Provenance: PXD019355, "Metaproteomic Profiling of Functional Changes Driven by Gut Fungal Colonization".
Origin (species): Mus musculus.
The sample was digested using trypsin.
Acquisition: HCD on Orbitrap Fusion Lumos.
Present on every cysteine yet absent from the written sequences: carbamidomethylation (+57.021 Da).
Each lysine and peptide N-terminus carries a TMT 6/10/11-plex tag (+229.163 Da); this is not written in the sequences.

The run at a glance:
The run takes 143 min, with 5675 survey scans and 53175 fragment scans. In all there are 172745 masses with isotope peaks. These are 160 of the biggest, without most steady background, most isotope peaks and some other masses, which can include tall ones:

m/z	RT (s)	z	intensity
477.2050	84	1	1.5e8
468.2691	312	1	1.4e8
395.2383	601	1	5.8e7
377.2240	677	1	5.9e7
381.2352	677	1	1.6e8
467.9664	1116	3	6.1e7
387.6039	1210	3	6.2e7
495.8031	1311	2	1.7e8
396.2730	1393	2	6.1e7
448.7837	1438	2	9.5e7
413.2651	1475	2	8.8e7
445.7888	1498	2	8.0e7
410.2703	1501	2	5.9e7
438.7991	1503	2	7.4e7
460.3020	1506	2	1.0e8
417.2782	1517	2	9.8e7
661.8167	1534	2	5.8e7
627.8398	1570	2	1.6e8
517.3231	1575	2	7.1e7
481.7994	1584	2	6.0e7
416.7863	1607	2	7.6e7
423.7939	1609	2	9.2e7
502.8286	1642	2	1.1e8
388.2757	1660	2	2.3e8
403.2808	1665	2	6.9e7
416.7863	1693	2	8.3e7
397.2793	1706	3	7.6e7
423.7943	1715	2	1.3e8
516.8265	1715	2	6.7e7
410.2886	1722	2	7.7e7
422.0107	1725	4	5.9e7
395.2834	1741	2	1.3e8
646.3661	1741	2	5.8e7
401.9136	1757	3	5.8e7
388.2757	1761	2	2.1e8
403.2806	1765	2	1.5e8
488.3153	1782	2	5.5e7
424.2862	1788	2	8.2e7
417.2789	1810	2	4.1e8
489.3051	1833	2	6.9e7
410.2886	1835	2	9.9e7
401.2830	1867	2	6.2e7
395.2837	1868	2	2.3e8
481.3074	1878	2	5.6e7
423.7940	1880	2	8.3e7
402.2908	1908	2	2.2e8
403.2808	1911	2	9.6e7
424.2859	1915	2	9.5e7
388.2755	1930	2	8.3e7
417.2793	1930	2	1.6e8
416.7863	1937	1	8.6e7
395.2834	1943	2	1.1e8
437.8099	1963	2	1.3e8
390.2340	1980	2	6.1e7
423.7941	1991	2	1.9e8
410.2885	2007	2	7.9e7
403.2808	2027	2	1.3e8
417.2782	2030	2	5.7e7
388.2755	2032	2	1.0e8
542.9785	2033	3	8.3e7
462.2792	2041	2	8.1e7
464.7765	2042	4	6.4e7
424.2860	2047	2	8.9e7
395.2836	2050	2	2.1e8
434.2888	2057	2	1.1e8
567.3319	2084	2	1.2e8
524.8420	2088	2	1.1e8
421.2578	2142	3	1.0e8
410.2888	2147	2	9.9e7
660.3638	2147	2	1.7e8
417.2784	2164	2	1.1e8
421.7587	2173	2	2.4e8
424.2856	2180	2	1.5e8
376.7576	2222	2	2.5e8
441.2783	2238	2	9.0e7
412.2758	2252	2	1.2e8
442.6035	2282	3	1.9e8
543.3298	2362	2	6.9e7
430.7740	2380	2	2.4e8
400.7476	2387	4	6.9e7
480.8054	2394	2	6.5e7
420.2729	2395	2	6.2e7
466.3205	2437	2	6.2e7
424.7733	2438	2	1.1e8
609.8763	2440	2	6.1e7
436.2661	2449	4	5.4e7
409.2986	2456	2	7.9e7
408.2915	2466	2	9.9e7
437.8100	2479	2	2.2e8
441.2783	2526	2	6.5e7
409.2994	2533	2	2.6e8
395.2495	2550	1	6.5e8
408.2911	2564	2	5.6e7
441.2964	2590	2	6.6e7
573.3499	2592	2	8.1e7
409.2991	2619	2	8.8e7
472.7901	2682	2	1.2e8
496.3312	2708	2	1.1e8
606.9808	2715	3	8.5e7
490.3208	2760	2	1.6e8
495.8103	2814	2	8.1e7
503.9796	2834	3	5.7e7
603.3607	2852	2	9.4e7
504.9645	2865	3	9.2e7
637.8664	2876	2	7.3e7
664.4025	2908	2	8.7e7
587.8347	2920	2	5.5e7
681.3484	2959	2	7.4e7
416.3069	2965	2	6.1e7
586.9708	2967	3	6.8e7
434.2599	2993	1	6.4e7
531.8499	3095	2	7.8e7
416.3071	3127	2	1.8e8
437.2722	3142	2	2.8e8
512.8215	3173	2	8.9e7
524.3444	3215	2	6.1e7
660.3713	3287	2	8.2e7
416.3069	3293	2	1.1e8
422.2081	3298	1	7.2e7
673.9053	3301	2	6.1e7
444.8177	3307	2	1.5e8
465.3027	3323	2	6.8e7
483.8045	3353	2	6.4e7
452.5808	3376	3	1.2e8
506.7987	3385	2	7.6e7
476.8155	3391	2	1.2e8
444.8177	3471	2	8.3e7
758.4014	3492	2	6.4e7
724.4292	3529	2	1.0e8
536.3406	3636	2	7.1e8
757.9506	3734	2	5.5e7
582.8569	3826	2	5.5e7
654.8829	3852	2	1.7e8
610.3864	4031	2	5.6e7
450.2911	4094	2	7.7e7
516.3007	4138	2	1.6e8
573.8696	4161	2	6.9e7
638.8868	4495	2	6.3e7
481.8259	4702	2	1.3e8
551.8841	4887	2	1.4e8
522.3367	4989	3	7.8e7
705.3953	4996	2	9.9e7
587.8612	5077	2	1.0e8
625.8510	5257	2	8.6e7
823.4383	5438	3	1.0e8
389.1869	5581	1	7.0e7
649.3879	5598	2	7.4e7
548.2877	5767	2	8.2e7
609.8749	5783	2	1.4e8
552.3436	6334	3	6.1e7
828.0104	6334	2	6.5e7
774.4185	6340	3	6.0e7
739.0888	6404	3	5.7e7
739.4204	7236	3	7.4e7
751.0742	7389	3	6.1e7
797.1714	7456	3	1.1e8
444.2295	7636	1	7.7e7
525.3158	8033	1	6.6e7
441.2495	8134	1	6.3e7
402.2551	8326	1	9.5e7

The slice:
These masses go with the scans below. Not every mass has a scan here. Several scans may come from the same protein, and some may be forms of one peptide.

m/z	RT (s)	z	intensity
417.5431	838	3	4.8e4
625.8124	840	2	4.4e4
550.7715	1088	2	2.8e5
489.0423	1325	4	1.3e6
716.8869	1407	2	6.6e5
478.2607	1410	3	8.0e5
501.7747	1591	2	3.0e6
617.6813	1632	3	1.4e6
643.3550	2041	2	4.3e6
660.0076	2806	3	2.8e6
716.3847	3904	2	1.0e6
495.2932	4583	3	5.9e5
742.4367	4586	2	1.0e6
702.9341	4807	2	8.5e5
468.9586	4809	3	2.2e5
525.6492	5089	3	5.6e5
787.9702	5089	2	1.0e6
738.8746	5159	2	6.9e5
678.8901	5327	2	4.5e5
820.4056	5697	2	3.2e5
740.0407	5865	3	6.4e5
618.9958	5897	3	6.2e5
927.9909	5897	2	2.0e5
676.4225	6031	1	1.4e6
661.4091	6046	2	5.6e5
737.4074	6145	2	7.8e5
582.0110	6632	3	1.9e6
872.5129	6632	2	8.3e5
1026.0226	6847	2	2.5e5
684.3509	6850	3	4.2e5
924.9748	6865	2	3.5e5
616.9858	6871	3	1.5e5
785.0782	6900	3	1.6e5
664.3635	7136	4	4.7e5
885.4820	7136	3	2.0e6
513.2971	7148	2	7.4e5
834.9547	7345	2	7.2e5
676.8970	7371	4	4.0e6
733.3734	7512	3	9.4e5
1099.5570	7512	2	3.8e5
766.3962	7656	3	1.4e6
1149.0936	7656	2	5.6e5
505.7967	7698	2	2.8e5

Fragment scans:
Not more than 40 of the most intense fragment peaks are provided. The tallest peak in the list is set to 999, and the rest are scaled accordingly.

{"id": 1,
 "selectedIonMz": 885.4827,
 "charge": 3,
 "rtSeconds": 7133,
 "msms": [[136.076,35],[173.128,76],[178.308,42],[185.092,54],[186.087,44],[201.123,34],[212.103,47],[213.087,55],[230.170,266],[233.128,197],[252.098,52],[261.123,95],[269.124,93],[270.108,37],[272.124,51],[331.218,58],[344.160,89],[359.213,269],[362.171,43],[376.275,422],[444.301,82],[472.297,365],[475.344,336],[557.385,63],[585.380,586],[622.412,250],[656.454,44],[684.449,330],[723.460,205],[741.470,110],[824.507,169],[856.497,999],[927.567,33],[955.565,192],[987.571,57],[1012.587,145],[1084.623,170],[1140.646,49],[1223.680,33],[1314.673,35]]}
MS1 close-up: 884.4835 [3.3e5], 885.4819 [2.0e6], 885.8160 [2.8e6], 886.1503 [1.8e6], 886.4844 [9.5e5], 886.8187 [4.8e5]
Assigned peaks: [(376.275, "y1"), (475.344, "y2"), (622.412, "y3"), (723.460, "y4"), (824.507, "y5"), (987.571, "y6"), (1084.623, "y7"), (1314.673, "y9"), (359.213, "b1"), (472.297, "b2"), (585.380, "b3"), (684.449, "b4"), (741.470, "b5"), (856.497, "b6"), (955.565, "b7"), (1012.587, "b8"), (1140.646, "b9"), (1223.680, "b10-H2O"), (331.218, "a1"), (444.301, "a2"), (557.385, "a3"), (656.454, "a4"), (927.567, "a7"), (173.128, "internal TV-CO"), (185.092, "internal DP-CO"), (186.087, "internal GQ"), (201.123, "internal TV"), (213.087, "internal DP"), (233.128, "internal PY-CO"), (261.123, "internal PY"), (272.124, "internal VGD"), (344.160, "internal PYT-H2O"), (362.171, "internal PYT"), (136.076, "immonium Y"), (230.170, "whole tag")]
Suggested sequence: EILVGDVGQTVDDPYTTFVK, probability 99%
Protein: Cofilin-1 (Cfl1, P18760)

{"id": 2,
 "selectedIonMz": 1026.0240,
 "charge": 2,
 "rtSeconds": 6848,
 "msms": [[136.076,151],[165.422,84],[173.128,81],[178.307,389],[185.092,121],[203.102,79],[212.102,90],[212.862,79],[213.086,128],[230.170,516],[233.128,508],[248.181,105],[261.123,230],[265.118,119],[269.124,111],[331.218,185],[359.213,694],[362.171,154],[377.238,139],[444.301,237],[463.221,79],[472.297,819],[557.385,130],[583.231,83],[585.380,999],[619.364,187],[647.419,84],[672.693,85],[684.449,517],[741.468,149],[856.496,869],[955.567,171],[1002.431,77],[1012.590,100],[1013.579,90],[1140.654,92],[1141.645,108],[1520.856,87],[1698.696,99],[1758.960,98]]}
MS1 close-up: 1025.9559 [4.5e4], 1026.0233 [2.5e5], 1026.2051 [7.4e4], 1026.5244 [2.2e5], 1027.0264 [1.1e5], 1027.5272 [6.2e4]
Relative to scan 1, the neutral mass is about 603.39 Da lighter. Shared peaks include that scan's b2, b3, b4, b5, b6, b7, b8 and b9.
Assigned peaks: [(359.213, "b1"), (472.297, "b2"), (585.380, "b3"), (684.449, "b4"), (741.468, "b5"), (856.496, "b6"), (955.567, "b7"), (1012.590, "b8"), (1140.654, "b9"), (203.102, "y2-H2O"), (463.221, "y4-H2O"), (331.218, "a1"), (444.301, "a2"), (557.385, "a3"), (185.092, "internal DP-CO"), (213.086, "internal DP"), (233.128, "internal PY-CO"), (261.123, "internal PY"), (265.118, "internal YT"), (362.171, "internal PYT"), (136.076, "immonium Y"), (230.170, "whole tag")]
Suggested sequence: EILVGDVGQTVDDPYTT, probability 99%
Protein: Cofilin-1 (Cfl1, P18760)

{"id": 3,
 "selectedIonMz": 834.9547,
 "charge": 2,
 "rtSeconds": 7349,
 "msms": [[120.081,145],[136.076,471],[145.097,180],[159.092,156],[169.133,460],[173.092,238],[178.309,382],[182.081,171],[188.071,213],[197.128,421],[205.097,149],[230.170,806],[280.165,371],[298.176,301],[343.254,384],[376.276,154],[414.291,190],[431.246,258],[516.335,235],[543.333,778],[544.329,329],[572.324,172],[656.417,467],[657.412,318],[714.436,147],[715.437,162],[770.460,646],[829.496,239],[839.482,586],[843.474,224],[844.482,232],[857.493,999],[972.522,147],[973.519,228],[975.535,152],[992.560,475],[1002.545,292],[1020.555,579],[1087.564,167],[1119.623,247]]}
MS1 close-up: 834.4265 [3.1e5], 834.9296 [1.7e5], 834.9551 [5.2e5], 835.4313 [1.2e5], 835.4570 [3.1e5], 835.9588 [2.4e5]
Assigned peaks: [(182.081, "y1"), (343.254, "b1"), (414.291, "b2"), (543.333, "b3"), (656.417, "b4"), (770.460, "b5"), (857.493, "b6"), (1020.555, "b7"), (1119.623, "b8"), (839.482, "b6-H2O"), (1002.545, "b7-H2O"), (829.496, "a6"), (992.560, "a7"), (145.097, "internal TA-CO"), (169.133, "internal VP-CO"), (173.092, "internal TA"), (197.128, "internal VP"), (280.165, "internal PVT-H2O"), (298.176, "internal PVT"), (136.076, "immonium Y"), (230.170, "whole tag")]
Suggested sequence: LAELNSYVPVTAY, probability 99%
Protein: Ubiquitin-like modifier-activating enzyme 1 (Uba1, Q02053)

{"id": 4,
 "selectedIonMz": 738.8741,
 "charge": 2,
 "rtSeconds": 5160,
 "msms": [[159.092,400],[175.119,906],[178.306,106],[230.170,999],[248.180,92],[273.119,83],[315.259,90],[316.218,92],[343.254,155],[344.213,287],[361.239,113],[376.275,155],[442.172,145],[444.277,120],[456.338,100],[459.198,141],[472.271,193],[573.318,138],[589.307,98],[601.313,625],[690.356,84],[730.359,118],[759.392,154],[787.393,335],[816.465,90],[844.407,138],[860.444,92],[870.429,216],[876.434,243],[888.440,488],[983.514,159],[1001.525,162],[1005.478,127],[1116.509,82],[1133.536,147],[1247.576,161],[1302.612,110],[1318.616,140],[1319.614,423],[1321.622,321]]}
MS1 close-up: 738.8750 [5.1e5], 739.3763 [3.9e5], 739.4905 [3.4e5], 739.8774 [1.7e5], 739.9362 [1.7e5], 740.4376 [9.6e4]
Assigned peaks: [(175.119, "y1"), (589.307, "y4"), (690.356, "y5"), (876.434, "y6"), (1005.478, "y7"), (1133.536, "y8"), (344.213, "b1"), (472.271, "b2"), (601.313, "b3"), (787.393, "b4"), (888.440, "b5"), (1001.525, "b6"), (273.119, "y2-NH3"), (459.198, "y3-NH3"), (1116.509, "y8-NH3"), (870.429, "b5-H2O"), (983.514, "b6-H2O"), (316.218, "a1"), (444.277, "a2"), (573.318, "a3"), (759.392, "a4"), (860.444, "a5"), (730.359, "p-NH3^2+"), (159.092, "immonium W"), (230.170, "whole tag")]
Suggested sequence: NQEWTLWDR, probability 99%
Protein: Ubiquitin-like modifier-activating enzyme 1 (Uba1, Q02053)

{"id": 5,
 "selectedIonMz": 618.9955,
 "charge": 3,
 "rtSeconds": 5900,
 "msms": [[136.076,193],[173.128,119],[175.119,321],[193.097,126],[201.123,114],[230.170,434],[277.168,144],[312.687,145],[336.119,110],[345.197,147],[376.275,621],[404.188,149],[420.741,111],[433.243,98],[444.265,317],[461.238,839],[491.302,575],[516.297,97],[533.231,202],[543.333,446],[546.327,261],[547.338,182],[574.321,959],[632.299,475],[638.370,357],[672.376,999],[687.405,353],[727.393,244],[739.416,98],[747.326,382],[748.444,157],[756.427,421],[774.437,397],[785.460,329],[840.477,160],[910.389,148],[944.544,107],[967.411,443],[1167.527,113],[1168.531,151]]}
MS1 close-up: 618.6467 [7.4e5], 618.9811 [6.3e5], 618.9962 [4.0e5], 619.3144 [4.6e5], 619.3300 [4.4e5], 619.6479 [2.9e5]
Assigned peaks: [(376.275, "y1"), (491.302, "y2"), (638.370, "y3"), (739.416, "y4"), (345.197, "b1"), (444.265, "b2"), (543.333, "b3"), (672.376, "b4"), (785.460, "b5"), (230.170, "whole tag")]
Suggested sequence: DVVELTDDTFDK, probability 99%
Protein: Protein disulfide-isomerase A6 (Pdia6, Q922R8)
Likely co-fragmented peptide: ACLISLGYDVENDR (3+), giving y1 175.119, y3 404.188, b2 461.238, y4 533.231, b3 574.321, y5 632.299, b4 687.405, y6 747.326, b5 774.437, y7 910.389, b7 944.544, y8 967.411, y10 1167.527

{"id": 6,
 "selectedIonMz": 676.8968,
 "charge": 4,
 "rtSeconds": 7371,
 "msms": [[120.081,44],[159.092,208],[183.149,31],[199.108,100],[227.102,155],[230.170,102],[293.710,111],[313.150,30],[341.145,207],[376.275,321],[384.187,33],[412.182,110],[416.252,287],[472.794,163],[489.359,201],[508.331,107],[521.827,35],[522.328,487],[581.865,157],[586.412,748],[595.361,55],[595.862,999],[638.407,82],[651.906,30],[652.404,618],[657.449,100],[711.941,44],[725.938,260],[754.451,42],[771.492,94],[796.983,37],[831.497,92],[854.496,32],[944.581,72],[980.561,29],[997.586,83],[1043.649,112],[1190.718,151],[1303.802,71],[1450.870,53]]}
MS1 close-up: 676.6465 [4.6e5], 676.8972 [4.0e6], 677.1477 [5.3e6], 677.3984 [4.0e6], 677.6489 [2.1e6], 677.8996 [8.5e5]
Assigned peaks: [(376.275, "y1"), (489.359, "y2"), (586.412, "y3"), (293.710, "y3^2+"), (657.449, "y4"), (771.492, "y5"), (997.586, "y7"), (831.497, "b3"), (416.252, "b3^2+"), (944.581, "b4"), (472.794, "b4^2+"), (1043.649, "b5"), (522.328, "b5^2+"), (1190.718, "b6"), (595.862, "b6^2+"), (1303.802, "b7"), (652.404, "b7^2+"), (1450.870, "b8"), (725.938, "b8^2+"), (854.496, "b10^2+"), (980.561, "y7-NH3"), (199.108, "internal PE-CO"), (227.102, "internal PE"), (341.145, "internal PEN"), (412.182, "internal APEN"), (120.081, "immonium F"), (159.092, "immonium W"), (230.170, "whole tag")]
Suggested sequence: KEDLVFIFWAPENAPLK, probability 99%
Protein: Cofilin-1 (Cfl1, P18760)

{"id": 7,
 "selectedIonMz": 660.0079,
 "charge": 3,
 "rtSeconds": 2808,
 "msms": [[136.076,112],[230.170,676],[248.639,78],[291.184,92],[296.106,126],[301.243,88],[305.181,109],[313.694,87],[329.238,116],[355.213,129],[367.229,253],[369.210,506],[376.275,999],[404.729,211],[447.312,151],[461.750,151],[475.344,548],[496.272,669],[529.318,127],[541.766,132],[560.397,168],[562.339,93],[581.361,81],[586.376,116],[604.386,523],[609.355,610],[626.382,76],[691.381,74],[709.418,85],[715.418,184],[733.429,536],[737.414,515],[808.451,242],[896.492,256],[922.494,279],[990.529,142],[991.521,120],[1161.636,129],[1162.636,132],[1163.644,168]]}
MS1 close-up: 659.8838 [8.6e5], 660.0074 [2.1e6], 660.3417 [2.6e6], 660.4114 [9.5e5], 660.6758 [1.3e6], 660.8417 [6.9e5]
Assigned peaks: [(376.275, "y1"), (475.344, "y2"), (604.386, "y3"), (733.429, "y4"), (896.492, "y5"), (367.229, "b1"), (496.272, "b2"), (248.639, "b2^2+"), (609.355, "b3"), (305.181, "b3^2+"), (737.414, "b4"), (369.210, "b4^2+"), (808.451, "b5"), (404.729, "b5^2+"), (922.494, "b6"), (461.750, "b6^2+"), (541.766, "b7^2+"), (586.376, "y3-H2O"), (715.418, "y4-H2O"), (581.361, "a3"), (709.418, "a4"), (136.076, "immonium Y"), (230.170, "whole tag")]
Suggested sequence: HELQANCYEEVK, probability 99%
Protein: Cofilin-1 (Cfl1, P18760)

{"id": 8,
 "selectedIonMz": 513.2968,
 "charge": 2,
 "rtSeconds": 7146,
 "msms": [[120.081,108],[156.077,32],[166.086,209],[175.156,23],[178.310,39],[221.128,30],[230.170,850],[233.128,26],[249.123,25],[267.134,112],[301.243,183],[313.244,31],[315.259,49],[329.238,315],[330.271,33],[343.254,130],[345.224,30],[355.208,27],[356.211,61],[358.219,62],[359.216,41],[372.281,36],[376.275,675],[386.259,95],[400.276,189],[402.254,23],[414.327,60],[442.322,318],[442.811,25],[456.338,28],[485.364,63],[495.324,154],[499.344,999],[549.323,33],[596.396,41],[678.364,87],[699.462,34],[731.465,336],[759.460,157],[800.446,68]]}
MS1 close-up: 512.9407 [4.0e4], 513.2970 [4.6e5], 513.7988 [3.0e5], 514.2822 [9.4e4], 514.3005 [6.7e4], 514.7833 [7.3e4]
Assigned peaks: [(166.086, "y1"), (267.134, "y2"), (329.238, "b1"), (442.322, "b2"), (499.344, "b3"), (596.396, "b4"), (759.460, "b5"), (249.123, "y2-H2O"), (301.243, "a1"), (414.327, "a2"), (731.465, "a5"), (120.081, "immonium F"), (230.170, "whole tag")]
Suggested sequence: VLGPYTF, probability 99%
Protein: Ubiquitin-like modifier-activating enzyme 1 (Uba1, Q02053) (or a close relative)

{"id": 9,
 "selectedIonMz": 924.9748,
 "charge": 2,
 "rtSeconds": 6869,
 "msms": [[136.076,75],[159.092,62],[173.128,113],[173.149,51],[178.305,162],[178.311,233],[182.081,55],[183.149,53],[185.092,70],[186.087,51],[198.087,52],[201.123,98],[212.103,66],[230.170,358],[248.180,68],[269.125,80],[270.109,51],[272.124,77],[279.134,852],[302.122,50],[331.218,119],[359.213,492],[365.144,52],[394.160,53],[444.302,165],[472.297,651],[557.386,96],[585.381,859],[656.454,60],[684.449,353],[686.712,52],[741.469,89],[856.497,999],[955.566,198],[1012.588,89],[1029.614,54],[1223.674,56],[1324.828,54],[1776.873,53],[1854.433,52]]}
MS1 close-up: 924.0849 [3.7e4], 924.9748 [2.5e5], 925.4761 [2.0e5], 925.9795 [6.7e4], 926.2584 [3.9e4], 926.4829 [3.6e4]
Compared with scan 2, this peptide measures about 202.10 Da lighter. Recurring here: scan 2's b1, b2, b3, b4, b5, b6, b7 and b8.
Assigned peaks: [(182.081, "y1"), (279.134, "y2"), (394.160, "y3"), (359.213, "b1"), (472.297, "b2"), (585.381, "b3"), (684.449, "b4"), (741.469, "b5"), (856.497, "b6"), (955.566, "b7"), (1012.588, "b8"), (1223.674, "b10-H2O"), (331.218, "a1"), (444.302, "a2"), (557.386, "a3"), (656.454, "a4"), (173.128, "internal TV-CO"), (186.087, "internal GQ"), (201.123, "internal TV"), (272.124, "internal VGD"), (136.076, "immonium Y"), (230.170, "whole tag")]
Suggested sequence: EILVGDVGQTVDDPY, probability 99%
Protein: Cofilin-1 (Cfl1, P18760)

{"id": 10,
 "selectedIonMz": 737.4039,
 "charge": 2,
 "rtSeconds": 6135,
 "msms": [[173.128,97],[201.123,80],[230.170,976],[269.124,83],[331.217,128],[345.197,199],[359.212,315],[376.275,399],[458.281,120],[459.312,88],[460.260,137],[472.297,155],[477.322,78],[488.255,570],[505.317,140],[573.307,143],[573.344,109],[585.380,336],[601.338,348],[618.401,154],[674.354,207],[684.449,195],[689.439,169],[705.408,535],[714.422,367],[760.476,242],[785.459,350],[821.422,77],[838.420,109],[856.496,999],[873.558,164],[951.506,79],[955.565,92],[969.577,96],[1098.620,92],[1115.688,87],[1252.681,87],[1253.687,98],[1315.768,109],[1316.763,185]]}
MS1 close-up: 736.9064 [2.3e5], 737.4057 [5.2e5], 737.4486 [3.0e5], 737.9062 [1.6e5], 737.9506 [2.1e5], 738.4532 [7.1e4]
Compared with scan 9, this peptide measures about 375.14 Da lighter. Shared peaks include that scan's b1, b2, b3, b4, b6 and b7.
Assigned peaks: [(359.212, "b1"), (472.297, "b2"), (585.380, "b3"), (684.449, "b4"), (856.496, "b6"), (955.565, "b7"), (331.217, "a1"), (230.170, "whole tag")]
Suggested sequence: EILVGDVGQTVD, probability 99%
Protein: Cofilin-1 (Cfl1, P18760)

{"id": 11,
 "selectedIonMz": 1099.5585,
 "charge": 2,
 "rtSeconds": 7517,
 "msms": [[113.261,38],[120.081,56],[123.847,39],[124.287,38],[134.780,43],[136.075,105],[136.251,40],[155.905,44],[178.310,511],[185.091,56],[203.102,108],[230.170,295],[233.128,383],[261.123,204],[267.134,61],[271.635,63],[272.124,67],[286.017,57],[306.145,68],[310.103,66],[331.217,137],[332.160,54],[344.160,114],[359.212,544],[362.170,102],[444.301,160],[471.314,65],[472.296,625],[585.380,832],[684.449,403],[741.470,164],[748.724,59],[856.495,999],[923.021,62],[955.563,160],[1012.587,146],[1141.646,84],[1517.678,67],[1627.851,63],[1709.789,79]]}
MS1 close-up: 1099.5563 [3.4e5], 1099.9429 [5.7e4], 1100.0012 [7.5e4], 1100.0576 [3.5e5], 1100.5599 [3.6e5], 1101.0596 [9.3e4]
Relative to scan 2, the neutral mass is about 147.07 Da heavier. Recurring here: scan 2's b1, b2, b3, b4, b5, b6, b7 and b8.
Assigned peaks: [(267.134, "y2"), (359.212, "b1"), (472.296, "b2"), (585.380, "b3"), (684.449, "b4"), (741.470, "b5"), (856.495, "b6"), (955.563, "b7"), (1012.587, "b8"), (1709.789, "y16-NH3"), (331.217, "a1"), (444.301, "a2"), (185.091, "internal TT-H2O"), (203.102, "internal TT"), (233.128, "internal PY-CO"), (261.123, "internal PY"), (272.124, "internal VGD"), (344.160, "internal PYT-H2O"), (362.170, "internal PYT"), (120.081, "immonium F"), (136.075, "immonium Y"), (230.170, "whole tag")]
Suggested sequence: EILVGDVGQTVDDPYTTF, probability 99%
Protein: Cofilin-1 (Cfl1, P18760)

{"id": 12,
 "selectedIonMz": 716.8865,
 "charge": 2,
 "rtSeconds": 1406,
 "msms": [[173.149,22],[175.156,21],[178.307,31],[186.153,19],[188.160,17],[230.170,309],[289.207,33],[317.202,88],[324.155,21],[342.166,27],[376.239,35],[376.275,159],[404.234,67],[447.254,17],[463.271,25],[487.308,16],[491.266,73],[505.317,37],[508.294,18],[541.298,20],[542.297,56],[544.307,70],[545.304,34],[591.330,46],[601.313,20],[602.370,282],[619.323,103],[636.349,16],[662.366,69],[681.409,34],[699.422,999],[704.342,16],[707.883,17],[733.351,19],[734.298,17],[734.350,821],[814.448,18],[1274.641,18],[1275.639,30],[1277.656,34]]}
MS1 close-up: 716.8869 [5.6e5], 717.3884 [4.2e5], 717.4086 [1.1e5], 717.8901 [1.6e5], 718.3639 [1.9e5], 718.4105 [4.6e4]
Assigned peaks: [(376.275, "y1"), (505.317, "y2"), (602.370, "y3"), (699.422, "y4"), (814.448, "y5"), (317.202, "b1"), (404.234, "b2"), (491.266, "b3"), (619.323, "b4"), (734.350, "b5"), (487.308, "y2-H2O"), (681.409, "y4-H2O"), (601.313, "b4-H2O"), (289.207, "a1"), (376.239, "a2"), (463.271, "a3"), (591.330, "a4"), (707.883, "p-H2O^2+"), (324.155, "internal PPE"), (230.170, "whole tag")]
Suggested sequence: SSSQDPPEK, probability 99%
Protein: Ubiquitin-like modifier-activating enzyme 1 (Uba1, Q02053) (or a close relative)

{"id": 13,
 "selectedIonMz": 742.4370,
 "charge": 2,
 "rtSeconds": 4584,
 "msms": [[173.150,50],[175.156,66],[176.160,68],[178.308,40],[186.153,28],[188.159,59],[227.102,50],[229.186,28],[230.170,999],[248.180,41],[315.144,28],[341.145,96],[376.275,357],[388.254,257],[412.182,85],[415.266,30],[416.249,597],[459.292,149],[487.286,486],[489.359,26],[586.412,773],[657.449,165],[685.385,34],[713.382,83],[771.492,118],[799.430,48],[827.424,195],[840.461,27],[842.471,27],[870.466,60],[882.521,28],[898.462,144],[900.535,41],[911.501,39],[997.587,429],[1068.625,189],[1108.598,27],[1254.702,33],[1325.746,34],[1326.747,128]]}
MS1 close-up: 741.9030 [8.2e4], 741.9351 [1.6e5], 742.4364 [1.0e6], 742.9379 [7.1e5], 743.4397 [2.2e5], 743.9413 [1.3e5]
Compared with scan 6, this peptide measures about 1220.70 Da lighter. Shared peaks include that scan's y1, y2, y3, y4, y5 and y7.
Assigned peaks: [(376.275, "y1"), (489.359, "y2"), (586.412, "y3"), (657.449, "y4"), (771.492, "y5"), (900.535, "y6"), (997.587, "y7"), (1068.625, "y8"), (416.249, "b1"), (487.286, "b2"), (713.382, "b4"), (827.424, "b5"), (898.462, "b6"), (1108.598, "b8"), (882.521, "y6-H2O"), (388.254, "a1"), (459.292, "a2"), (685.385, "a4"), (799.430, "a5"), (870.466, "a6"), (227.102, "internal PE"), (341.145, "internal PEN"), (412.182, "internal APEN"), (230.170, "whole tag")]
Suggested sequence: WAPENAPLK, probability 99%
Protein: Cofilin-1 (Cfl1, P18760)

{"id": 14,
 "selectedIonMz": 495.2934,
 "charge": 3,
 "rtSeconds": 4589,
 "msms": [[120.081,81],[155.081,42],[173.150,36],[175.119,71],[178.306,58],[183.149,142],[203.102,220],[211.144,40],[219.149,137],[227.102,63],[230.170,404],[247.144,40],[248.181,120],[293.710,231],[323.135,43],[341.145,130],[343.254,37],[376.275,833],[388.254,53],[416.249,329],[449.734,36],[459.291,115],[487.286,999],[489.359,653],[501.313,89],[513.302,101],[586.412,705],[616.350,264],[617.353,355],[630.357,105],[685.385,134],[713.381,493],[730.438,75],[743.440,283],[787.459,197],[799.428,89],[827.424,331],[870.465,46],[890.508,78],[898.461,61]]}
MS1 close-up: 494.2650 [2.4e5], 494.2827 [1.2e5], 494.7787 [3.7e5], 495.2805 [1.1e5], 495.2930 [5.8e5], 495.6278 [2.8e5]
Same neutral mass as scan 13, at another charge and at about the same time. The peaks in common include that scan's b1, b2, b4, b5, b6, y1, y2 and y3.
Assigned peaks: [(376.275, "y1"), (489.359, "y2"), (586.412, "y3"), (293.710, "y3^2+"), (416.249, "b1"), (487.286, "b2"), (713.381, "b4"), (827.424, "b5"), (898.461, "b6"), (388.254, "a1"), (459.291, "a2"), (685.385, "a4"), (799.428, "a5"), (870.465, "a6"), (183.149, "internal PL-CO"), (211.144, "internal PL"), (227.102, "internal PE"), (323.135, "internal PEN-H2O"), (341.145, "internal PEN"), (230.170, "whole tag")]
Suggested sequence: WAPENAPLK, probability 99%
Protein: Cofilin-1 (Cfl1, P18760)

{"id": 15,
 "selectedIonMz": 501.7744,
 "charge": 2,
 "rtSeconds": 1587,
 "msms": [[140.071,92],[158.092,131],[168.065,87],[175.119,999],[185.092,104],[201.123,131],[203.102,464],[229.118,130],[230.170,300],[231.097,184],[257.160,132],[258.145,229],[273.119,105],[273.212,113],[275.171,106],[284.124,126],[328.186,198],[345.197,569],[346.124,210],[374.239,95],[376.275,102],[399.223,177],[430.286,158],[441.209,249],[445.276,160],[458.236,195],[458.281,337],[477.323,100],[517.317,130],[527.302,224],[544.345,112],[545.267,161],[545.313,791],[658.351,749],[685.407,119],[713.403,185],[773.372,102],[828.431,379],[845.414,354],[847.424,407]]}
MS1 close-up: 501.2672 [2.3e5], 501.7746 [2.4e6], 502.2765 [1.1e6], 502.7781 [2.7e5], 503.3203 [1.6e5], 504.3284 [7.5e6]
Assigned peaks: [(175.119, "y1"), (458.236, "y4"), (545.267, "y5"), (658.351, "y6"), (345.197, "b1"), (458.281, "b2"), (545.313, "b3"), (713.403, "b5"), (828.431, "b6"), (158.092, "y1-NH3"), (273.119, "y2-NH3"), (441.209, "y4-NH3"), (527.302, "b3-H2O"), (430.286, "a2"), (517.317, "a3"), (685.407, "a5"), (185.092, "internal SP"), (201.123, "internal IS"), (284.124, "internal PAD"), (230.170, "whole tag")]
Suggested sequence: DISPADR, probability 98%
Protein: Ubiquitin-like modifier-activating enzyme 1 (Uba1, Q02053)

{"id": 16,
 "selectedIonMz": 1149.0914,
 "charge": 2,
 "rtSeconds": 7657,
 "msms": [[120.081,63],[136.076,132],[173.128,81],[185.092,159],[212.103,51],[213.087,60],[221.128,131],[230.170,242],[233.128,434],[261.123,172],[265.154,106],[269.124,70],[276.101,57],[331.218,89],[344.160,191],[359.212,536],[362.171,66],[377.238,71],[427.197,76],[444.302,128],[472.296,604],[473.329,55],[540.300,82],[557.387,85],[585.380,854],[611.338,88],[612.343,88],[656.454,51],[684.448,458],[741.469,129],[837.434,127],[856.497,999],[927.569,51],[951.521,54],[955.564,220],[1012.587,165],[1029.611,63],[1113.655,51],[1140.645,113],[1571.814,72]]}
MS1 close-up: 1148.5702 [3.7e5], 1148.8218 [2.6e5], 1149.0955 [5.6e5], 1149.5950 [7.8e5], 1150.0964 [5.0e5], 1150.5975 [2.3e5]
Compared with scan 11, this peptide measures about 99.07 Da heavier. Recurring here: that scan's b1, b2, b3, b4, b5, b6, b7 and b8.
Assigned peaks: [(265.154, "y2"), (359.212, "b1"), (472.296, "b2"), (585.380, "b3"), (684.448, "b4"), (741.469, "b5"), (856.497, "b6"), (955.564, "b7"), (1012.587, "b8"), (1140.645, "b9"), (331.218, "a1"), (444.302, "a2"), (557.387, "a3"), (656.454, "a4"), (927.569, "a7"), (185.092, "internal DP-CO"), (213.087, "internal DP"), (233.128, "internal PY-CO"), (261.123, "internal PY"), (344.160, "internal PYT-H2O"), (362.171, "internal PYT"), (120.081, "immonium F"), (136.076, "immonium Y"), (230.170, "whole tag")]
Suggested sequence: EILVGDVGQTVDDPYTTFV, probability 99%
Protein: Cofilin-1 (Cfl1, P18760)

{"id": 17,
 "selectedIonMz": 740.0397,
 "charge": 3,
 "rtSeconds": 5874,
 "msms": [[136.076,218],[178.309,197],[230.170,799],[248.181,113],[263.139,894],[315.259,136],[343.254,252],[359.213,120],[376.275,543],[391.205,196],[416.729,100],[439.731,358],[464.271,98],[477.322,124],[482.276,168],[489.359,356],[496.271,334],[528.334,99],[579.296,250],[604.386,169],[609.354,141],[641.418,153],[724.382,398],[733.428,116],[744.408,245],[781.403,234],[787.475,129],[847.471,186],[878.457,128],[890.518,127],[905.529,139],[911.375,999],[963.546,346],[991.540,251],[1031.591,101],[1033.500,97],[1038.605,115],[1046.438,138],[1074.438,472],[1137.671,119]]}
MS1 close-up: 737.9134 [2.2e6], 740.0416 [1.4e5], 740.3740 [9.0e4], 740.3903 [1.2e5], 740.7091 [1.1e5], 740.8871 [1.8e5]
Assigned peaks: [(376.275, "y1"), (489.359, "y2"), (604.386, "y3"), (733.428, "y4"), (847.471, "y5"), (1031.591, "y7"), (464.271, "b2"), (579.296, "b3"), (911.375, "b6"), (1074.438, "b7"), (1046.438, "a7"), (136.076, "immonium Y"), (230.170, "whole tag")]
Suggested sequence: AYDGCDYIALNEDLK, probability 99%
Protein: H-2 class I histocompatibility antigen, L-D alpha chain (H2-L, P01897) (or a close relative)

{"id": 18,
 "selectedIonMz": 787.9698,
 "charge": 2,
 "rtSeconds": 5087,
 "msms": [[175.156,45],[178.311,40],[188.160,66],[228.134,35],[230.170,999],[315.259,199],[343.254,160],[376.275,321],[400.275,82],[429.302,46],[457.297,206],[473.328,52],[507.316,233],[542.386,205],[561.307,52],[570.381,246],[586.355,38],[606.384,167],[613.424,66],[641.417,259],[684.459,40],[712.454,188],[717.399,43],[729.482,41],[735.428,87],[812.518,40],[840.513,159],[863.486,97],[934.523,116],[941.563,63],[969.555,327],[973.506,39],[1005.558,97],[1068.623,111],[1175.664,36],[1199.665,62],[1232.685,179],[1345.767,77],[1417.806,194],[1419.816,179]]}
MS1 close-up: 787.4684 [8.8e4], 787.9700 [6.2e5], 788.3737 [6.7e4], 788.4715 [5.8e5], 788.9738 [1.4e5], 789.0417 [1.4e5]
Assigned peaks: [(376.275, "y1"), (507.316, "y2"), (606.384, "y3"), (735.428, "y4"), (863.486, "y5"), (934.523, "y6"), (1005.558, "y7"), (1175.664, "y9"), (1232.685, "y10"), (343.254, "b1"), (400.275, "b2"), (457.297, "b3"), (570.381, "b4"), (641.417, "b5"), (712.454, "b6"), (840.513, "b7"), (969.555, "b8"), (1068.623, "b9"), (1199.665, "b10"), (315.259, "a1"), (429.302, "a3"), (542.386, "a4"), (613.424, "a5"), (684.459, "a6"), (812.518, "a7"), (941.563, "a8"), (228.134, "internal GGL"), (230.170, "whole tag")]
Suggested sequence: IGGLAAQEVMK, probability 99%
Protein: Ubiquitin-like modifier-activating enzyme 1 (Uba1, Q02053)

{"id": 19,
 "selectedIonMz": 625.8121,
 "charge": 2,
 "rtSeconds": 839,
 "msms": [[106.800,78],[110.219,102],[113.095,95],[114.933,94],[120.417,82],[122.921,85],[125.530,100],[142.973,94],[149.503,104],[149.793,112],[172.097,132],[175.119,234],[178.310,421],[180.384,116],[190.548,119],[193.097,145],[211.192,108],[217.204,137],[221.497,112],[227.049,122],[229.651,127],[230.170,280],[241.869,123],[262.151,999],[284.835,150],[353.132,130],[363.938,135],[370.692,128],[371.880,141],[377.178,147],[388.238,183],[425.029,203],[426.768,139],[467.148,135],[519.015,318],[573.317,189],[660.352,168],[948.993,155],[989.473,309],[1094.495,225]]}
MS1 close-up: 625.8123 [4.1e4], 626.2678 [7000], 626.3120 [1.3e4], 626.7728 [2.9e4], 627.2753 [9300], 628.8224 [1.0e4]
Assigned peaks: [(175.119, "y1"), (262.151, "y2"), (377.178, "y3"), (388.238, "b2"), (573.317, "b4"), (660.352, "b5"), (989.473, "b8"), (230.170, "whole tag")]
Suggested sequence: SANASVDDSR, probability 99%
Protein: Ubiquitin-like modifier-activating enzyme 1 (Uba1, Q02053)

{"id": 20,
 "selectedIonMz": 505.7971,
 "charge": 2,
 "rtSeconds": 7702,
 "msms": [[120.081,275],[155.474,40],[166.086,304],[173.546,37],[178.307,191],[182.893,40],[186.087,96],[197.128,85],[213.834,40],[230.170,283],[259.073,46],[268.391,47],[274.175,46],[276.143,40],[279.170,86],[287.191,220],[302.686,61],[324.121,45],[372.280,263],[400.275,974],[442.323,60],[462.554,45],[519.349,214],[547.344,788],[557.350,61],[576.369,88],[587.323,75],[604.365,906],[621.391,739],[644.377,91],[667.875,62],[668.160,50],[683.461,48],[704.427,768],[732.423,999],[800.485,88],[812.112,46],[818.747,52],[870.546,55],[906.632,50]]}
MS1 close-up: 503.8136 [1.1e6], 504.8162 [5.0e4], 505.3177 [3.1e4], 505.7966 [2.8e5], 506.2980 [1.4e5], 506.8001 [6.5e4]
Assigned peaks: [(166.086, "y1"), (279.170, "y2"), (287.191, "b1"), (400.275, "b2"), (547.344, "b3"), (604.365, "b4"), (732.423, "b5"), (372.280, "a2"), (519.349, "a3"), (576.369, "a4"), (704.427, "a5"), (186.087, "internal GQ"), (120.081, "immonium F"), (230.170, "whole tag")]
Suggested sequence: GLFGQLF, probability 99%
Protein: Ubiquitin-like modifier-activating enzyme 1 (Uba1, Q02053)

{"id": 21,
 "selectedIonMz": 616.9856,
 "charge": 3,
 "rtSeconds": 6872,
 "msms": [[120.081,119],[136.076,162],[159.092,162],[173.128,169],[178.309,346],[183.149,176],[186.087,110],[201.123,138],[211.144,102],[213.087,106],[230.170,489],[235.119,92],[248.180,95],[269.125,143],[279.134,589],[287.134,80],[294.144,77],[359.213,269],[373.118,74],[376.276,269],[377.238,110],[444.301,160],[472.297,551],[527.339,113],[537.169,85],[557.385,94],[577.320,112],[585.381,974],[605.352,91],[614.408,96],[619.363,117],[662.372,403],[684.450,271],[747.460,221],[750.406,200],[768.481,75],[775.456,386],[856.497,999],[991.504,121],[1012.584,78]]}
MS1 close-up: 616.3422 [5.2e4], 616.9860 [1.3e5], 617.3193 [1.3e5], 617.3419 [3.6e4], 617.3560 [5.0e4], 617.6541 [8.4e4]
Same neutral mass as scan 9, in a different charge state and at about the same time. The peaks in common include that scan's b1, b2, b3, b4, b6, b8 and y2.
Assigned peaks: [(279.134, "y2"), (359.213, "b1"), (472.297, "b2"), (585.381, "b3"), (684.450, "b4"), (856.497, "b6"), (1012.584, "b8"), (444.301, "a2"), (557.385, "a3"), (173.128, "internal TV-CO"), (186.087, "internal GQ"), (201.123, "internal TV"), (213.087, "internal DP"), (269.125, "internal GQT-H2O"), (287.134, "internal GQT"), (136.076, "immonium Y"), (230.170, "whole tag")]
Suggested sequence: EILVGDVGQTVDDPY, probability 99%
Protein: Cofilin-1 (Cfl1, P18760)

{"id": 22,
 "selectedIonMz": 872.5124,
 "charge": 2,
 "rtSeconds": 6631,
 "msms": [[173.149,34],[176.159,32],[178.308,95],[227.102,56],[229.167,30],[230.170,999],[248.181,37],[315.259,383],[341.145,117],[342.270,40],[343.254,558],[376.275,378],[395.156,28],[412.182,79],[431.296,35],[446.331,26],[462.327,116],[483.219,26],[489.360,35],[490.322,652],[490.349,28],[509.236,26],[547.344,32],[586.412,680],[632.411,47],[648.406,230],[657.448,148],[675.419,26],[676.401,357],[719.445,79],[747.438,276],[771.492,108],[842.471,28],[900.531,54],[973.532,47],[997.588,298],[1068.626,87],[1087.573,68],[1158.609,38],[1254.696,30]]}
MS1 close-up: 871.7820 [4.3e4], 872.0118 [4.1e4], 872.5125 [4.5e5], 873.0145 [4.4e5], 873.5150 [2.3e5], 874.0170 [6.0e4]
Compared with scan 13, this peptide measures about 260.15 Da heavier. Shared peaks include that scan's y1, y2, y3, y4, y5, y6, y7 and y8. Moved by the same mass: that scan's b1 to 676.401 (b3 here), b2 to 747.438 (b4 here), b4 to 973.532 (b6 here), b5 to 1087.573 (b7 here), b6 to 1158.609 (b8 here).
Assigned peaks: [(376.275, "y1"), (489.360, "y2"), (586.412, "y3"), (657.448, "y4"), (771.492, "y5"), (900.531, "y6"), (997.588, "y7"), (1068.626, "y8"), (1254.696, "y9"), (343.254, "b1"), (490.322, "b2"), (676.401, "b3"), (747.438, "b4"), (973.532, "b6"), (1087.573, "b7"), (1158.609, "b8"), (315.259, "a1"), (462.327, "a2"), (648.406, "a3"), (719.445, "a4"), (227.102, "internal PE"), (341.145, "internal PEN"), (412.182, "internal APEN"), (509.236, "internal PENAP"), (230.170, "whole tag")]
Suggested sequence: IFWAPENAPLK, probability 99%
Protein: Cofilin-1 (Cfl1, P18760)

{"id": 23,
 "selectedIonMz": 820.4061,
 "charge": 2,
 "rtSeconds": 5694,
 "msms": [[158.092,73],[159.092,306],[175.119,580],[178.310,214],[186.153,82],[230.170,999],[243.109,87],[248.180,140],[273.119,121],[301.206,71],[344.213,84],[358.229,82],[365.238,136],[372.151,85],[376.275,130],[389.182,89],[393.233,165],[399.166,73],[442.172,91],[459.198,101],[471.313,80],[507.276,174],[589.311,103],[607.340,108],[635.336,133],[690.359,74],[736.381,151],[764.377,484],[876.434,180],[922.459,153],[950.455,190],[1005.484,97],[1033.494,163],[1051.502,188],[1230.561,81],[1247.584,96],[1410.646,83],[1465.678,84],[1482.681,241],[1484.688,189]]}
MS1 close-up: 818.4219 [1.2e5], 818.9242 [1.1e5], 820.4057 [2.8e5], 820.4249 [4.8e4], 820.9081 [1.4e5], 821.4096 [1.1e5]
Against scan 4, the neutral mass is about 163.06 Da heavier. Shared peaks include that scan's y1, y4, y5, y6 and y7. Shifted by that mass: that scan's b1 to 507.276 (b2 here), b2 to 635.336 (b3 here), b3 to 764.377 (b4 here), b4 to 950.455 (b5 here), b5 to 1051.502 (b6 here).
Assigned peaks: [(175.119, "y1"), (589.311, "y4"), (690.359, "y5"), (876.434, "y6"), (1005.484, "y7"), (1247.584, "y9"), (393.233, "b1"), (507.276, "b2"), (635.336, "b3"), (764.377, "b4"), (950.455, "b5"), (1051.502, "b6"), (1465.678, "b9"), (158.092, "y1-NH3"), (273.119, "y2-NH3"), (459.198, "y3-NH3"), (1230.561, "y9-NH3"), (1033.494, "b6-H2O"), (365.238, "a1"), (607.340, "a3"), (736.381, "a4"), (922.459, "a5"), (243.109, "internal NQ"), (372.151, "internal NQE"), (159.092, "immonium W"), (230.170, "whole tag")]
Suggested sequence: YNQEWTLWDR, probability 99%
Protein: Ubiquitin-like modifier-activating enzyme 1 (Uba1, Q02053)

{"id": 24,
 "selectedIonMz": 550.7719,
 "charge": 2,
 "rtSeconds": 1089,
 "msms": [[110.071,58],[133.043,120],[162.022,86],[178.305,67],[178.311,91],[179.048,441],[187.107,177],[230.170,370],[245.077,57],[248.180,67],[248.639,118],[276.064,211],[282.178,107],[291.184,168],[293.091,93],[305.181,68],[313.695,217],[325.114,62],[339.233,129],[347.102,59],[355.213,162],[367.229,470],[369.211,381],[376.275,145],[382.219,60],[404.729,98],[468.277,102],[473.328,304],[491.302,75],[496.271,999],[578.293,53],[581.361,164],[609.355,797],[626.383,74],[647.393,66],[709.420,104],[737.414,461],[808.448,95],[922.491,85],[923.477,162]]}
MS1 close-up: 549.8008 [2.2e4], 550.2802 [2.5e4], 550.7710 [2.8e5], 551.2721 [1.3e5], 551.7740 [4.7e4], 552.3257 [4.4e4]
Compared with scan 7, the neutral mass is about 877.47 Da lighter. Recurring here: that scan's b1, b2, b3, b4, b4^2+, b5, b5^2+ and b6.
Assigned peaks: [(179.048, "y1"), (293.091, "y2"), (367.229, "b1"), (496.271, "b2"), (609.355, "b3"), (737.414, "b4"), (369.211, "b4^2+"), (808.448, "b5"), (404.729, "b5^2+"), (922.491, "b6"), (276.064, "y2-NH3"), (347.102, "y3-NH3"), (339.233, "a1"), (468.277, "a2"), (581.361, "a3"), (709.420, "a4"), (110.071, "immonium H"), (133.043, "immonium C(cam)"), (230.170, "whole tag")]
Suggested sequence: HELQANC, probability 99%
Protein: Cofilin-1 (Cfl1, P18760)

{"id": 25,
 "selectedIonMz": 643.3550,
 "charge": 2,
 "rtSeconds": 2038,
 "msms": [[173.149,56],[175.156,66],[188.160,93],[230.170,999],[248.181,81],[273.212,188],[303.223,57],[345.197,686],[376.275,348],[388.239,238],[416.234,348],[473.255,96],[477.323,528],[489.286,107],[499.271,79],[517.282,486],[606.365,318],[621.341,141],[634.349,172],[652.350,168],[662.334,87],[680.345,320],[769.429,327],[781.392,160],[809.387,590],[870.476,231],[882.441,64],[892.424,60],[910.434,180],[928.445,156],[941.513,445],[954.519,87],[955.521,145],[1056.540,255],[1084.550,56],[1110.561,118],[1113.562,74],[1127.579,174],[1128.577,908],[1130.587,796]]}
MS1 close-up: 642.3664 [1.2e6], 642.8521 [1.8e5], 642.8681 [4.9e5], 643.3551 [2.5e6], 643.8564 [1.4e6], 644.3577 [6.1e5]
Assigned peaks: [(376.275, "y1"), (477.323, "y2"), (606.365, "y3"), (769.429, "y4"), (870.476, "y5"), (941.513, "y6"), (345.197, "b1"), (416.234, "b2"), (517.282, "b3"), (680.345, "b4"), (809.387, "b5"), (910.434, "b6"), (499.271, "b3-H2O"), (662.334, "b4-H2O"), (892.424, "b6-H2O"), (388.239, "a2"), (489.286, "a3"), (652.350, "a4"), (781.392, "a5"), (882.441, "a6"), (634.349, "p-H2O^2+"), (230.170, "whole tag")]
Suggested sequence: DATYETK, probability 99%
Protein: Cofilin-1 (Cfl1, P18760) (or a close relative)

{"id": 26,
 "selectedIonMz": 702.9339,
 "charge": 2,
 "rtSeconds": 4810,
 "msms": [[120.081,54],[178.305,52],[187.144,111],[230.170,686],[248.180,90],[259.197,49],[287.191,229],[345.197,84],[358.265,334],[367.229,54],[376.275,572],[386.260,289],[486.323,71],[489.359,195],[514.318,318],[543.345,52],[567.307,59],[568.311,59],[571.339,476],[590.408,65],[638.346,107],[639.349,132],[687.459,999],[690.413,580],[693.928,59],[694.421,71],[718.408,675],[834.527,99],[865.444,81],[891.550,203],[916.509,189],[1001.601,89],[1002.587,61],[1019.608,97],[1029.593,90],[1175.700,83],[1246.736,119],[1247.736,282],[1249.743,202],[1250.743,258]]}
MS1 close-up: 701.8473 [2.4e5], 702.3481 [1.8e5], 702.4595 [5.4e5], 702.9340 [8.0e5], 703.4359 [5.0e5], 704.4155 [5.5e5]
Assigned peaks: [(376.275, "y1"), (489.359, "y2"), (590.408, "y3"), (687.459, "y4"), (834.527, "y5"), (891.550, "y6"), (1019.608, "y7"), (287.191, "b1"), (386.260, "b2"), (514.318, "b3"), (571.339, "b4"), (718.408, "b5"), (916.509, "b7"), (1029.593, "b8"), (1001.601, "y7-H2O"), (1002.587, "y7-NH3"), (259.197, "a1"), (358.265, "a2"), (486.323, "a3"), (543.345, "a4"), (690.413, "a5"), (693.928, "p-H2O^2+"), (694.421, "p-NH3^2+"), (120.081, "immonium F"), (230.170, "whole tag")]
Suggested sequence: GVQGFPTIK, probability 99%
Protein: Protein disulfide-isomerase A6 (Pdia6, Q922R8)

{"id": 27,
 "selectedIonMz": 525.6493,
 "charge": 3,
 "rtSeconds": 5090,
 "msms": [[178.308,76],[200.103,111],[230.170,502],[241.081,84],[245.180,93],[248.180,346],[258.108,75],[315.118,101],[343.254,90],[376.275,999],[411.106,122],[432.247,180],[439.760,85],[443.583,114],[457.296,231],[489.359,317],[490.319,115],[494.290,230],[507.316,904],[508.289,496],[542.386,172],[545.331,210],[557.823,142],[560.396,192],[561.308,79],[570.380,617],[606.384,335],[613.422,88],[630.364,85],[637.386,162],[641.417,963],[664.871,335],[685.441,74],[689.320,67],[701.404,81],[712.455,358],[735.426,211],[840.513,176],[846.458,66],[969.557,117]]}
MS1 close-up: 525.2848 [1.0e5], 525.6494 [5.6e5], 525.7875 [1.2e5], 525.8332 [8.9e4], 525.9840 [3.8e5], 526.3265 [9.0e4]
Same neutral mass as scan 18, in a different charge state and at about the same time. Recurring here: scan 18's b5, b6, b7, b8, y1, y2, y3 and y4.
Assigned peaks: [(376.275, "y1"), (507.316, "y2"), (606.384, "y3"), (735.426, "y4"), (432.247, "y5^2+"), (343.254, "b1"), (457.296, "b3"), (570.380, "b4"), (641.417, "b5"), (712.455, "b6"), (840.513, "b7"), (969.557, "b8"), (846.458, "y5-NH3"), (542.386, "a4"), (613.422, "a5"), (200.103, "internal AQ"), (258.108, "internal QE"), (230.170, "whole tag")]
Suggested sequence: IGGLAAQEVMK, probability 99%
Protein: Ubiquitin-like modifier-activating enzyme 1 (Uba1, Q02053)

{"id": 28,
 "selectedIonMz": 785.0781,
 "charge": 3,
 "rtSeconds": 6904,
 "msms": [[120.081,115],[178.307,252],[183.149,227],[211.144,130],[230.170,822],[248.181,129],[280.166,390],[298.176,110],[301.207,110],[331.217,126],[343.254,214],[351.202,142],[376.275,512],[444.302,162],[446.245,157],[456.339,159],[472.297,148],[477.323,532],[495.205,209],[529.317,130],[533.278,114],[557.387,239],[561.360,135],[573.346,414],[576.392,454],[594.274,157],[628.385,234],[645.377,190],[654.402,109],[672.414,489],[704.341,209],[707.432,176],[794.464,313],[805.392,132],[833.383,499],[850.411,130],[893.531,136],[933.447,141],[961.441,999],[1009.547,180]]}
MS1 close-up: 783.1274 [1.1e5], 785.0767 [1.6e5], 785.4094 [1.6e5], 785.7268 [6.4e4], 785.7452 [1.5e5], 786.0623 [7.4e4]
Assigned peaks: [(376.275, "y1"), (477.323, "y2"), (576.392, "y3"), (707.432, "y4"), (794.464, "y5"), (893.531, "y6"), (331.217, "b1"), (446.245, "b2"), (533.278, "b3"), (704.341, "b5"), (833.383, "b6"), (961.441, "b7"), (805.392, "a6"), (933.447, "a7"), (183.149, "internal PL-CO"), (211.144, "internal PL"), (280.166, "internal PLS-H2O"), (298.176, "internal PLS"), (230.170, "whole tag")]
Suggested sequence: TDSNGEQPLSAMVSMVTK, probability 99%
Protein: Ubiquitin-like modifier-activating enzyme 1 (Uba1, Q02053)

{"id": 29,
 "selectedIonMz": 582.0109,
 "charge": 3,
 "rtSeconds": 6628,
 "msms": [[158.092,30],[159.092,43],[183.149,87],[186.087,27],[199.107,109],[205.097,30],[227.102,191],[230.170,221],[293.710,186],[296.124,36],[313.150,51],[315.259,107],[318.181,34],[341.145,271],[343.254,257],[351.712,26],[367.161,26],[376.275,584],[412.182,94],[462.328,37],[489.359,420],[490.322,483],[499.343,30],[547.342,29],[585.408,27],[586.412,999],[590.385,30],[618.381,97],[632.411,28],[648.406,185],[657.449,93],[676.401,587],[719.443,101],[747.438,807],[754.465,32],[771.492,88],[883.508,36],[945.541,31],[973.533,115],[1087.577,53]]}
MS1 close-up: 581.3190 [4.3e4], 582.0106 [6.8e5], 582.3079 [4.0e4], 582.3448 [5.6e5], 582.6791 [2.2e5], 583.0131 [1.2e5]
The same neutral mass as scan 22, at another charge and at about the same time. Recurring here: scan 22's b4, b6, b7, y1, y2, y3, y4 and y5.
Assigned peaks: [(376.275, "y1"), (489.359, "y2"), (586.412, "y3"), (293.710, "y3^2+"), (657.449, "y4"), (771.492, "y5"), (343.254, "b1"), (490.322, "b2"), (676.401, "b3"), (747.438, "b4"), (973.533, "b6"), (1087.577, "b7"), (754.465, "y5-NH3"), (883.508, "y6-NH3"), (315.259, "a1"), (462.328, "a2"), (648.406, "a3"), (719.443, "a4"), (945.541, "a6"), (158.092, "internal NA-CO"), (186.087, "internal NA"), (199.107, "internal PE-CO"), (227.102, "internal PE"), (341.145, "internal PEN"), (412.182, "internal APEN"), (159.092, "immonium W"), (230.170, "whole tag")]
Suggested sequence: IFWAPENAPLK, probability 99%
Protein: Cofilin-1 (Cfl1, P18760)

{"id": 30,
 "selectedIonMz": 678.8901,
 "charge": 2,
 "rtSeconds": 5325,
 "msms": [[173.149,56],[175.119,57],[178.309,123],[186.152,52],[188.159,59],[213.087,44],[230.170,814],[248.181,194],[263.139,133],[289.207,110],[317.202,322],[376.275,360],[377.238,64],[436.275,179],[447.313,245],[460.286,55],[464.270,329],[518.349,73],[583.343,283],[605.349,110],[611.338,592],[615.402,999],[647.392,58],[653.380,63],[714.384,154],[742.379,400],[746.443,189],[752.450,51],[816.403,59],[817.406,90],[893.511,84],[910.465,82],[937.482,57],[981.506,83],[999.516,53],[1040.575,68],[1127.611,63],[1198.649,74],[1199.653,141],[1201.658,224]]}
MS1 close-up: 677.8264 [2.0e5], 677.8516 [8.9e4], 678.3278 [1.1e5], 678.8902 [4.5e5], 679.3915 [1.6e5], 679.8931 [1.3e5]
Assigned peaks: [(376.275, "y1"), (447.313, "y2"), (518.349, "y3"), (615.402, "y4"), (746.443, "y5"), (893.511, "y6"), (1040.575, "y7"), (317.202, "b1"), (464.270, "b2"), (611.338, "b3"), (742.379, "b4"), (910.465, "b6"), (981.506, "b7"), (289.207, "a1"), (436.275, "a2"), (583.343, "a3"), (714.384, "a4"), (230.170, "whole tag")]
Suggested sequence: SFFMPAAK, probability 99%
Protein: Ubiquitin-like modifier-activating enzyme 1 (Uba1, Q02053)

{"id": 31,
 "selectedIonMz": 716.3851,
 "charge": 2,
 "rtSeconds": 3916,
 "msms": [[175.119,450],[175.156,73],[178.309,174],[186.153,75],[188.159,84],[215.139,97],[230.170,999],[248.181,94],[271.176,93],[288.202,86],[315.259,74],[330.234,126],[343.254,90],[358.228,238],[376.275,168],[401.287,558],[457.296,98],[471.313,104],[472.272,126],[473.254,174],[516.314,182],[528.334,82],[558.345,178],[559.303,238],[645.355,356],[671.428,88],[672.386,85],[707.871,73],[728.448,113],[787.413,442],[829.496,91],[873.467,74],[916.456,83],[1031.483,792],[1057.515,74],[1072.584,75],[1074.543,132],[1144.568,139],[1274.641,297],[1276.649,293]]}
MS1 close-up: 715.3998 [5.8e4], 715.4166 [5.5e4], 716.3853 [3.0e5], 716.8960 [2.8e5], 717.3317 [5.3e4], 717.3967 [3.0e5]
Assigned peaks: [(175.119, "y1"), (288.202, "y2"), (401.287, "y3"), (516.314, "y4"), (645.355, "y5"), (873.467, "y7"), (1074.543, "y9"), (358.228, "b1"), (472.272, "b2"), (559.303, "b3"), (672.386, "b4"), (787.413, "b5"), (916.456, "b6"), (1031.483, "b7"), (1144.568, "b8"), (271.176, "y2-NH3"), (1057.515, "y9-NH3"), (330.234, "a1"), (707.871, "p-NH3^2+"), (230.170, "whole tag")]
Suggested sequence: QNSLDEDLIR, probability 99%
Protein: Ubiquitin-like modifier-activating enzyme 1 (Uba1, Q02053)

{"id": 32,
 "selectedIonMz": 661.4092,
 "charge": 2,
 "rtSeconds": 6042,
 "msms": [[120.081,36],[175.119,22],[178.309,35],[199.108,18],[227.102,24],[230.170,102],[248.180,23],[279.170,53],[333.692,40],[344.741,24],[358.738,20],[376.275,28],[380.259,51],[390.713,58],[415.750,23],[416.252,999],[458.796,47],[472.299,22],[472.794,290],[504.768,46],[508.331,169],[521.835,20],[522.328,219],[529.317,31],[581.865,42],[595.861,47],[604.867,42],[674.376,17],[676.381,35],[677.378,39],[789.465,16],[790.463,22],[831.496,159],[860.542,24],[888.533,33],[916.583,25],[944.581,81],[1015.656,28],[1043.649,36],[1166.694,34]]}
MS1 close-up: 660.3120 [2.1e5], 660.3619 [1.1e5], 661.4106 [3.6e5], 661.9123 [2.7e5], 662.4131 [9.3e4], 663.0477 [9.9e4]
Compared with scan 6, this peptide measures about 1382.75 Da lighter. Recurring here: scan 6's b3, b4, b4^2+, b5, b5^2+ and b6^2+.
Assigned peaks: [(279.170, "y2"), (831.496, "b3"), (944.581, "b4"), (472.794, "b4^2+"), (1043.649, "b5"), (522.328, "b5^2+"), (595.861, "b6^2+"), (916.583, "a4"), (1015.656, "a5"), (120.081, "immonium F"), (230.170, "whole tag")]
Suggested sequence: KEDLVFI, probability 90%
Protein: Cofilin-1 (Cfl1, P18760) (or a close relative)

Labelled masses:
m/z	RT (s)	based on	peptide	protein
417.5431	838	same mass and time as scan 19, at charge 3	SANASVDDSR	Uba1
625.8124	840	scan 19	SANASVDDSR	Uba1
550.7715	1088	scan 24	HELQANC	Cfl1
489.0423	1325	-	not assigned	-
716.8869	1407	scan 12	SSSQDPPEK	Uba1 (or a close relative)
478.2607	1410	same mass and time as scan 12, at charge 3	SSSQDPPEK	Uba1 (or a close relative)
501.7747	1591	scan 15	DISPADR	Uba1
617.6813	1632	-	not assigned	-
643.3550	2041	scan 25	DATYETK	Cfl1 (or a close relative)
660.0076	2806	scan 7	HELQANCYEEVK	Cfl1
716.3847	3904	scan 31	QNSLDEDLIR	Uba1
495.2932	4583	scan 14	WAPENAPLK	Cfl1
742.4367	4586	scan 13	WAPENAPLK	Cfl1
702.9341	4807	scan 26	GVQGFPTIK	Pdia6
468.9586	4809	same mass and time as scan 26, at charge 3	GVQGFPTIK	Pdia6
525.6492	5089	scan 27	IGGLAAQEVMK	Uba1
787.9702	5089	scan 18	IGGLAAQEVMK	Uba1
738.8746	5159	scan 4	NQEWTLWDR	Uba1
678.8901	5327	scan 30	SFFMPAAK	Uba1
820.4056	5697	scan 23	YNQEWTLWDR	Uba1
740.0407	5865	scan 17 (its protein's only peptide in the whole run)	AYDGCDYIALNEDLK	H2-L (or a close relative) (rests on one peptide)
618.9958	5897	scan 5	DVVELTDDTFDK	Pdia6
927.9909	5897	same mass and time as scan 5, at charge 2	DVVELTDDTFDK	Pdia6
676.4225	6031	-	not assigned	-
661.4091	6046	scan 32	KEDLVFI	Cfl1 (or a close relative)
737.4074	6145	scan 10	EILVGDVGQTVD	Cfl1
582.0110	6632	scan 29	IFWAPENAPLK	Cfl1
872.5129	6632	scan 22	IFWAPENAPLK	Cfl1
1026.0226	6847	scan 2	EILVGDVGQTVDDPYTT	Cfl1
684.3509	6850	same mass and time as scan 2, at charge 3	EILVGDVGQTVDDPYTT	Cfl1
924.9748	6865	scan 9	EILVGDVGQTVDDPY	Cfl1
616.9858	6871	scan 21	EILVGDVGQTVDDPY	Cfl1
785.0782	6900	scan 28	TDSNGEQPLSAMVSMVTK	Uba1
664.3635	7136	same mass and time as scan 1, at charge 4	EILVGDVGQTVDDPYTTFVK	Cfl1
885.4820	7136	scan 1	EILVGDVGQTVDDPYTTFVK	Cfl1
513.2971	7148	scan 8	VLGPYTF	Uba1 (or a close relative)
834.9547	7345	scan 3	LAELNSYVPVTAY	Uba1
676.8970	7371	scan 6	KEDLVFIFWAPENAPLK	Cfl1
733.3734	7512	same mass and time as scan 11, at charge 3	EILVGDVGQTVDDPYTTF	Cfl1
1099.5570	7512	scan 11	EILVGDVGQTVDDPYTTF	Cfl1
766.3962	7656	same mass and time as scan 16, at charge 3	EILVGDVGQTVDDPYTTFV	Cfl1
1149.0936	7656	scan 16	EILVGDVGQTVDDPYTTFV	Cfl1
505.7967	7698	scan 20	GLFGQLF	Uba1

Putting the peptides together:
- Scans 1, 2, 6, 7, 9, 10, 11, 13, 14, 16, 21, 22, 24, 25, 29 and 32: 13 peptides of Cofilin-1 (Cfl1, P18760). These scans cover residues 54-73, 86-92, 96-112 and 133-144 of its 166 residues. 2 of the peptides could also come from a close relative.
- Scans 3, 4, 8, 12, 15, 18, 19, 20, 23, 27, 28, 30 and 31: 12 peptides of Ubiquitin-like modifier-activating enzyme 1 (Uba1, Q02053). These scans cover residues 135-147, 193-199, 209-226, 269-275, 375-384, 401-411, 619-627, 816-825, 874-880, 948-957 and 999-1006 of its 1058 residues. 2 of the peptides could also come from a close relative.
- Scans 5 and 26: 2 peptides of Protein disulfide-isomerase A6 (Pdia6, Q922R8). These scans cover residues 94-102 and 161-172 of its 440 residues.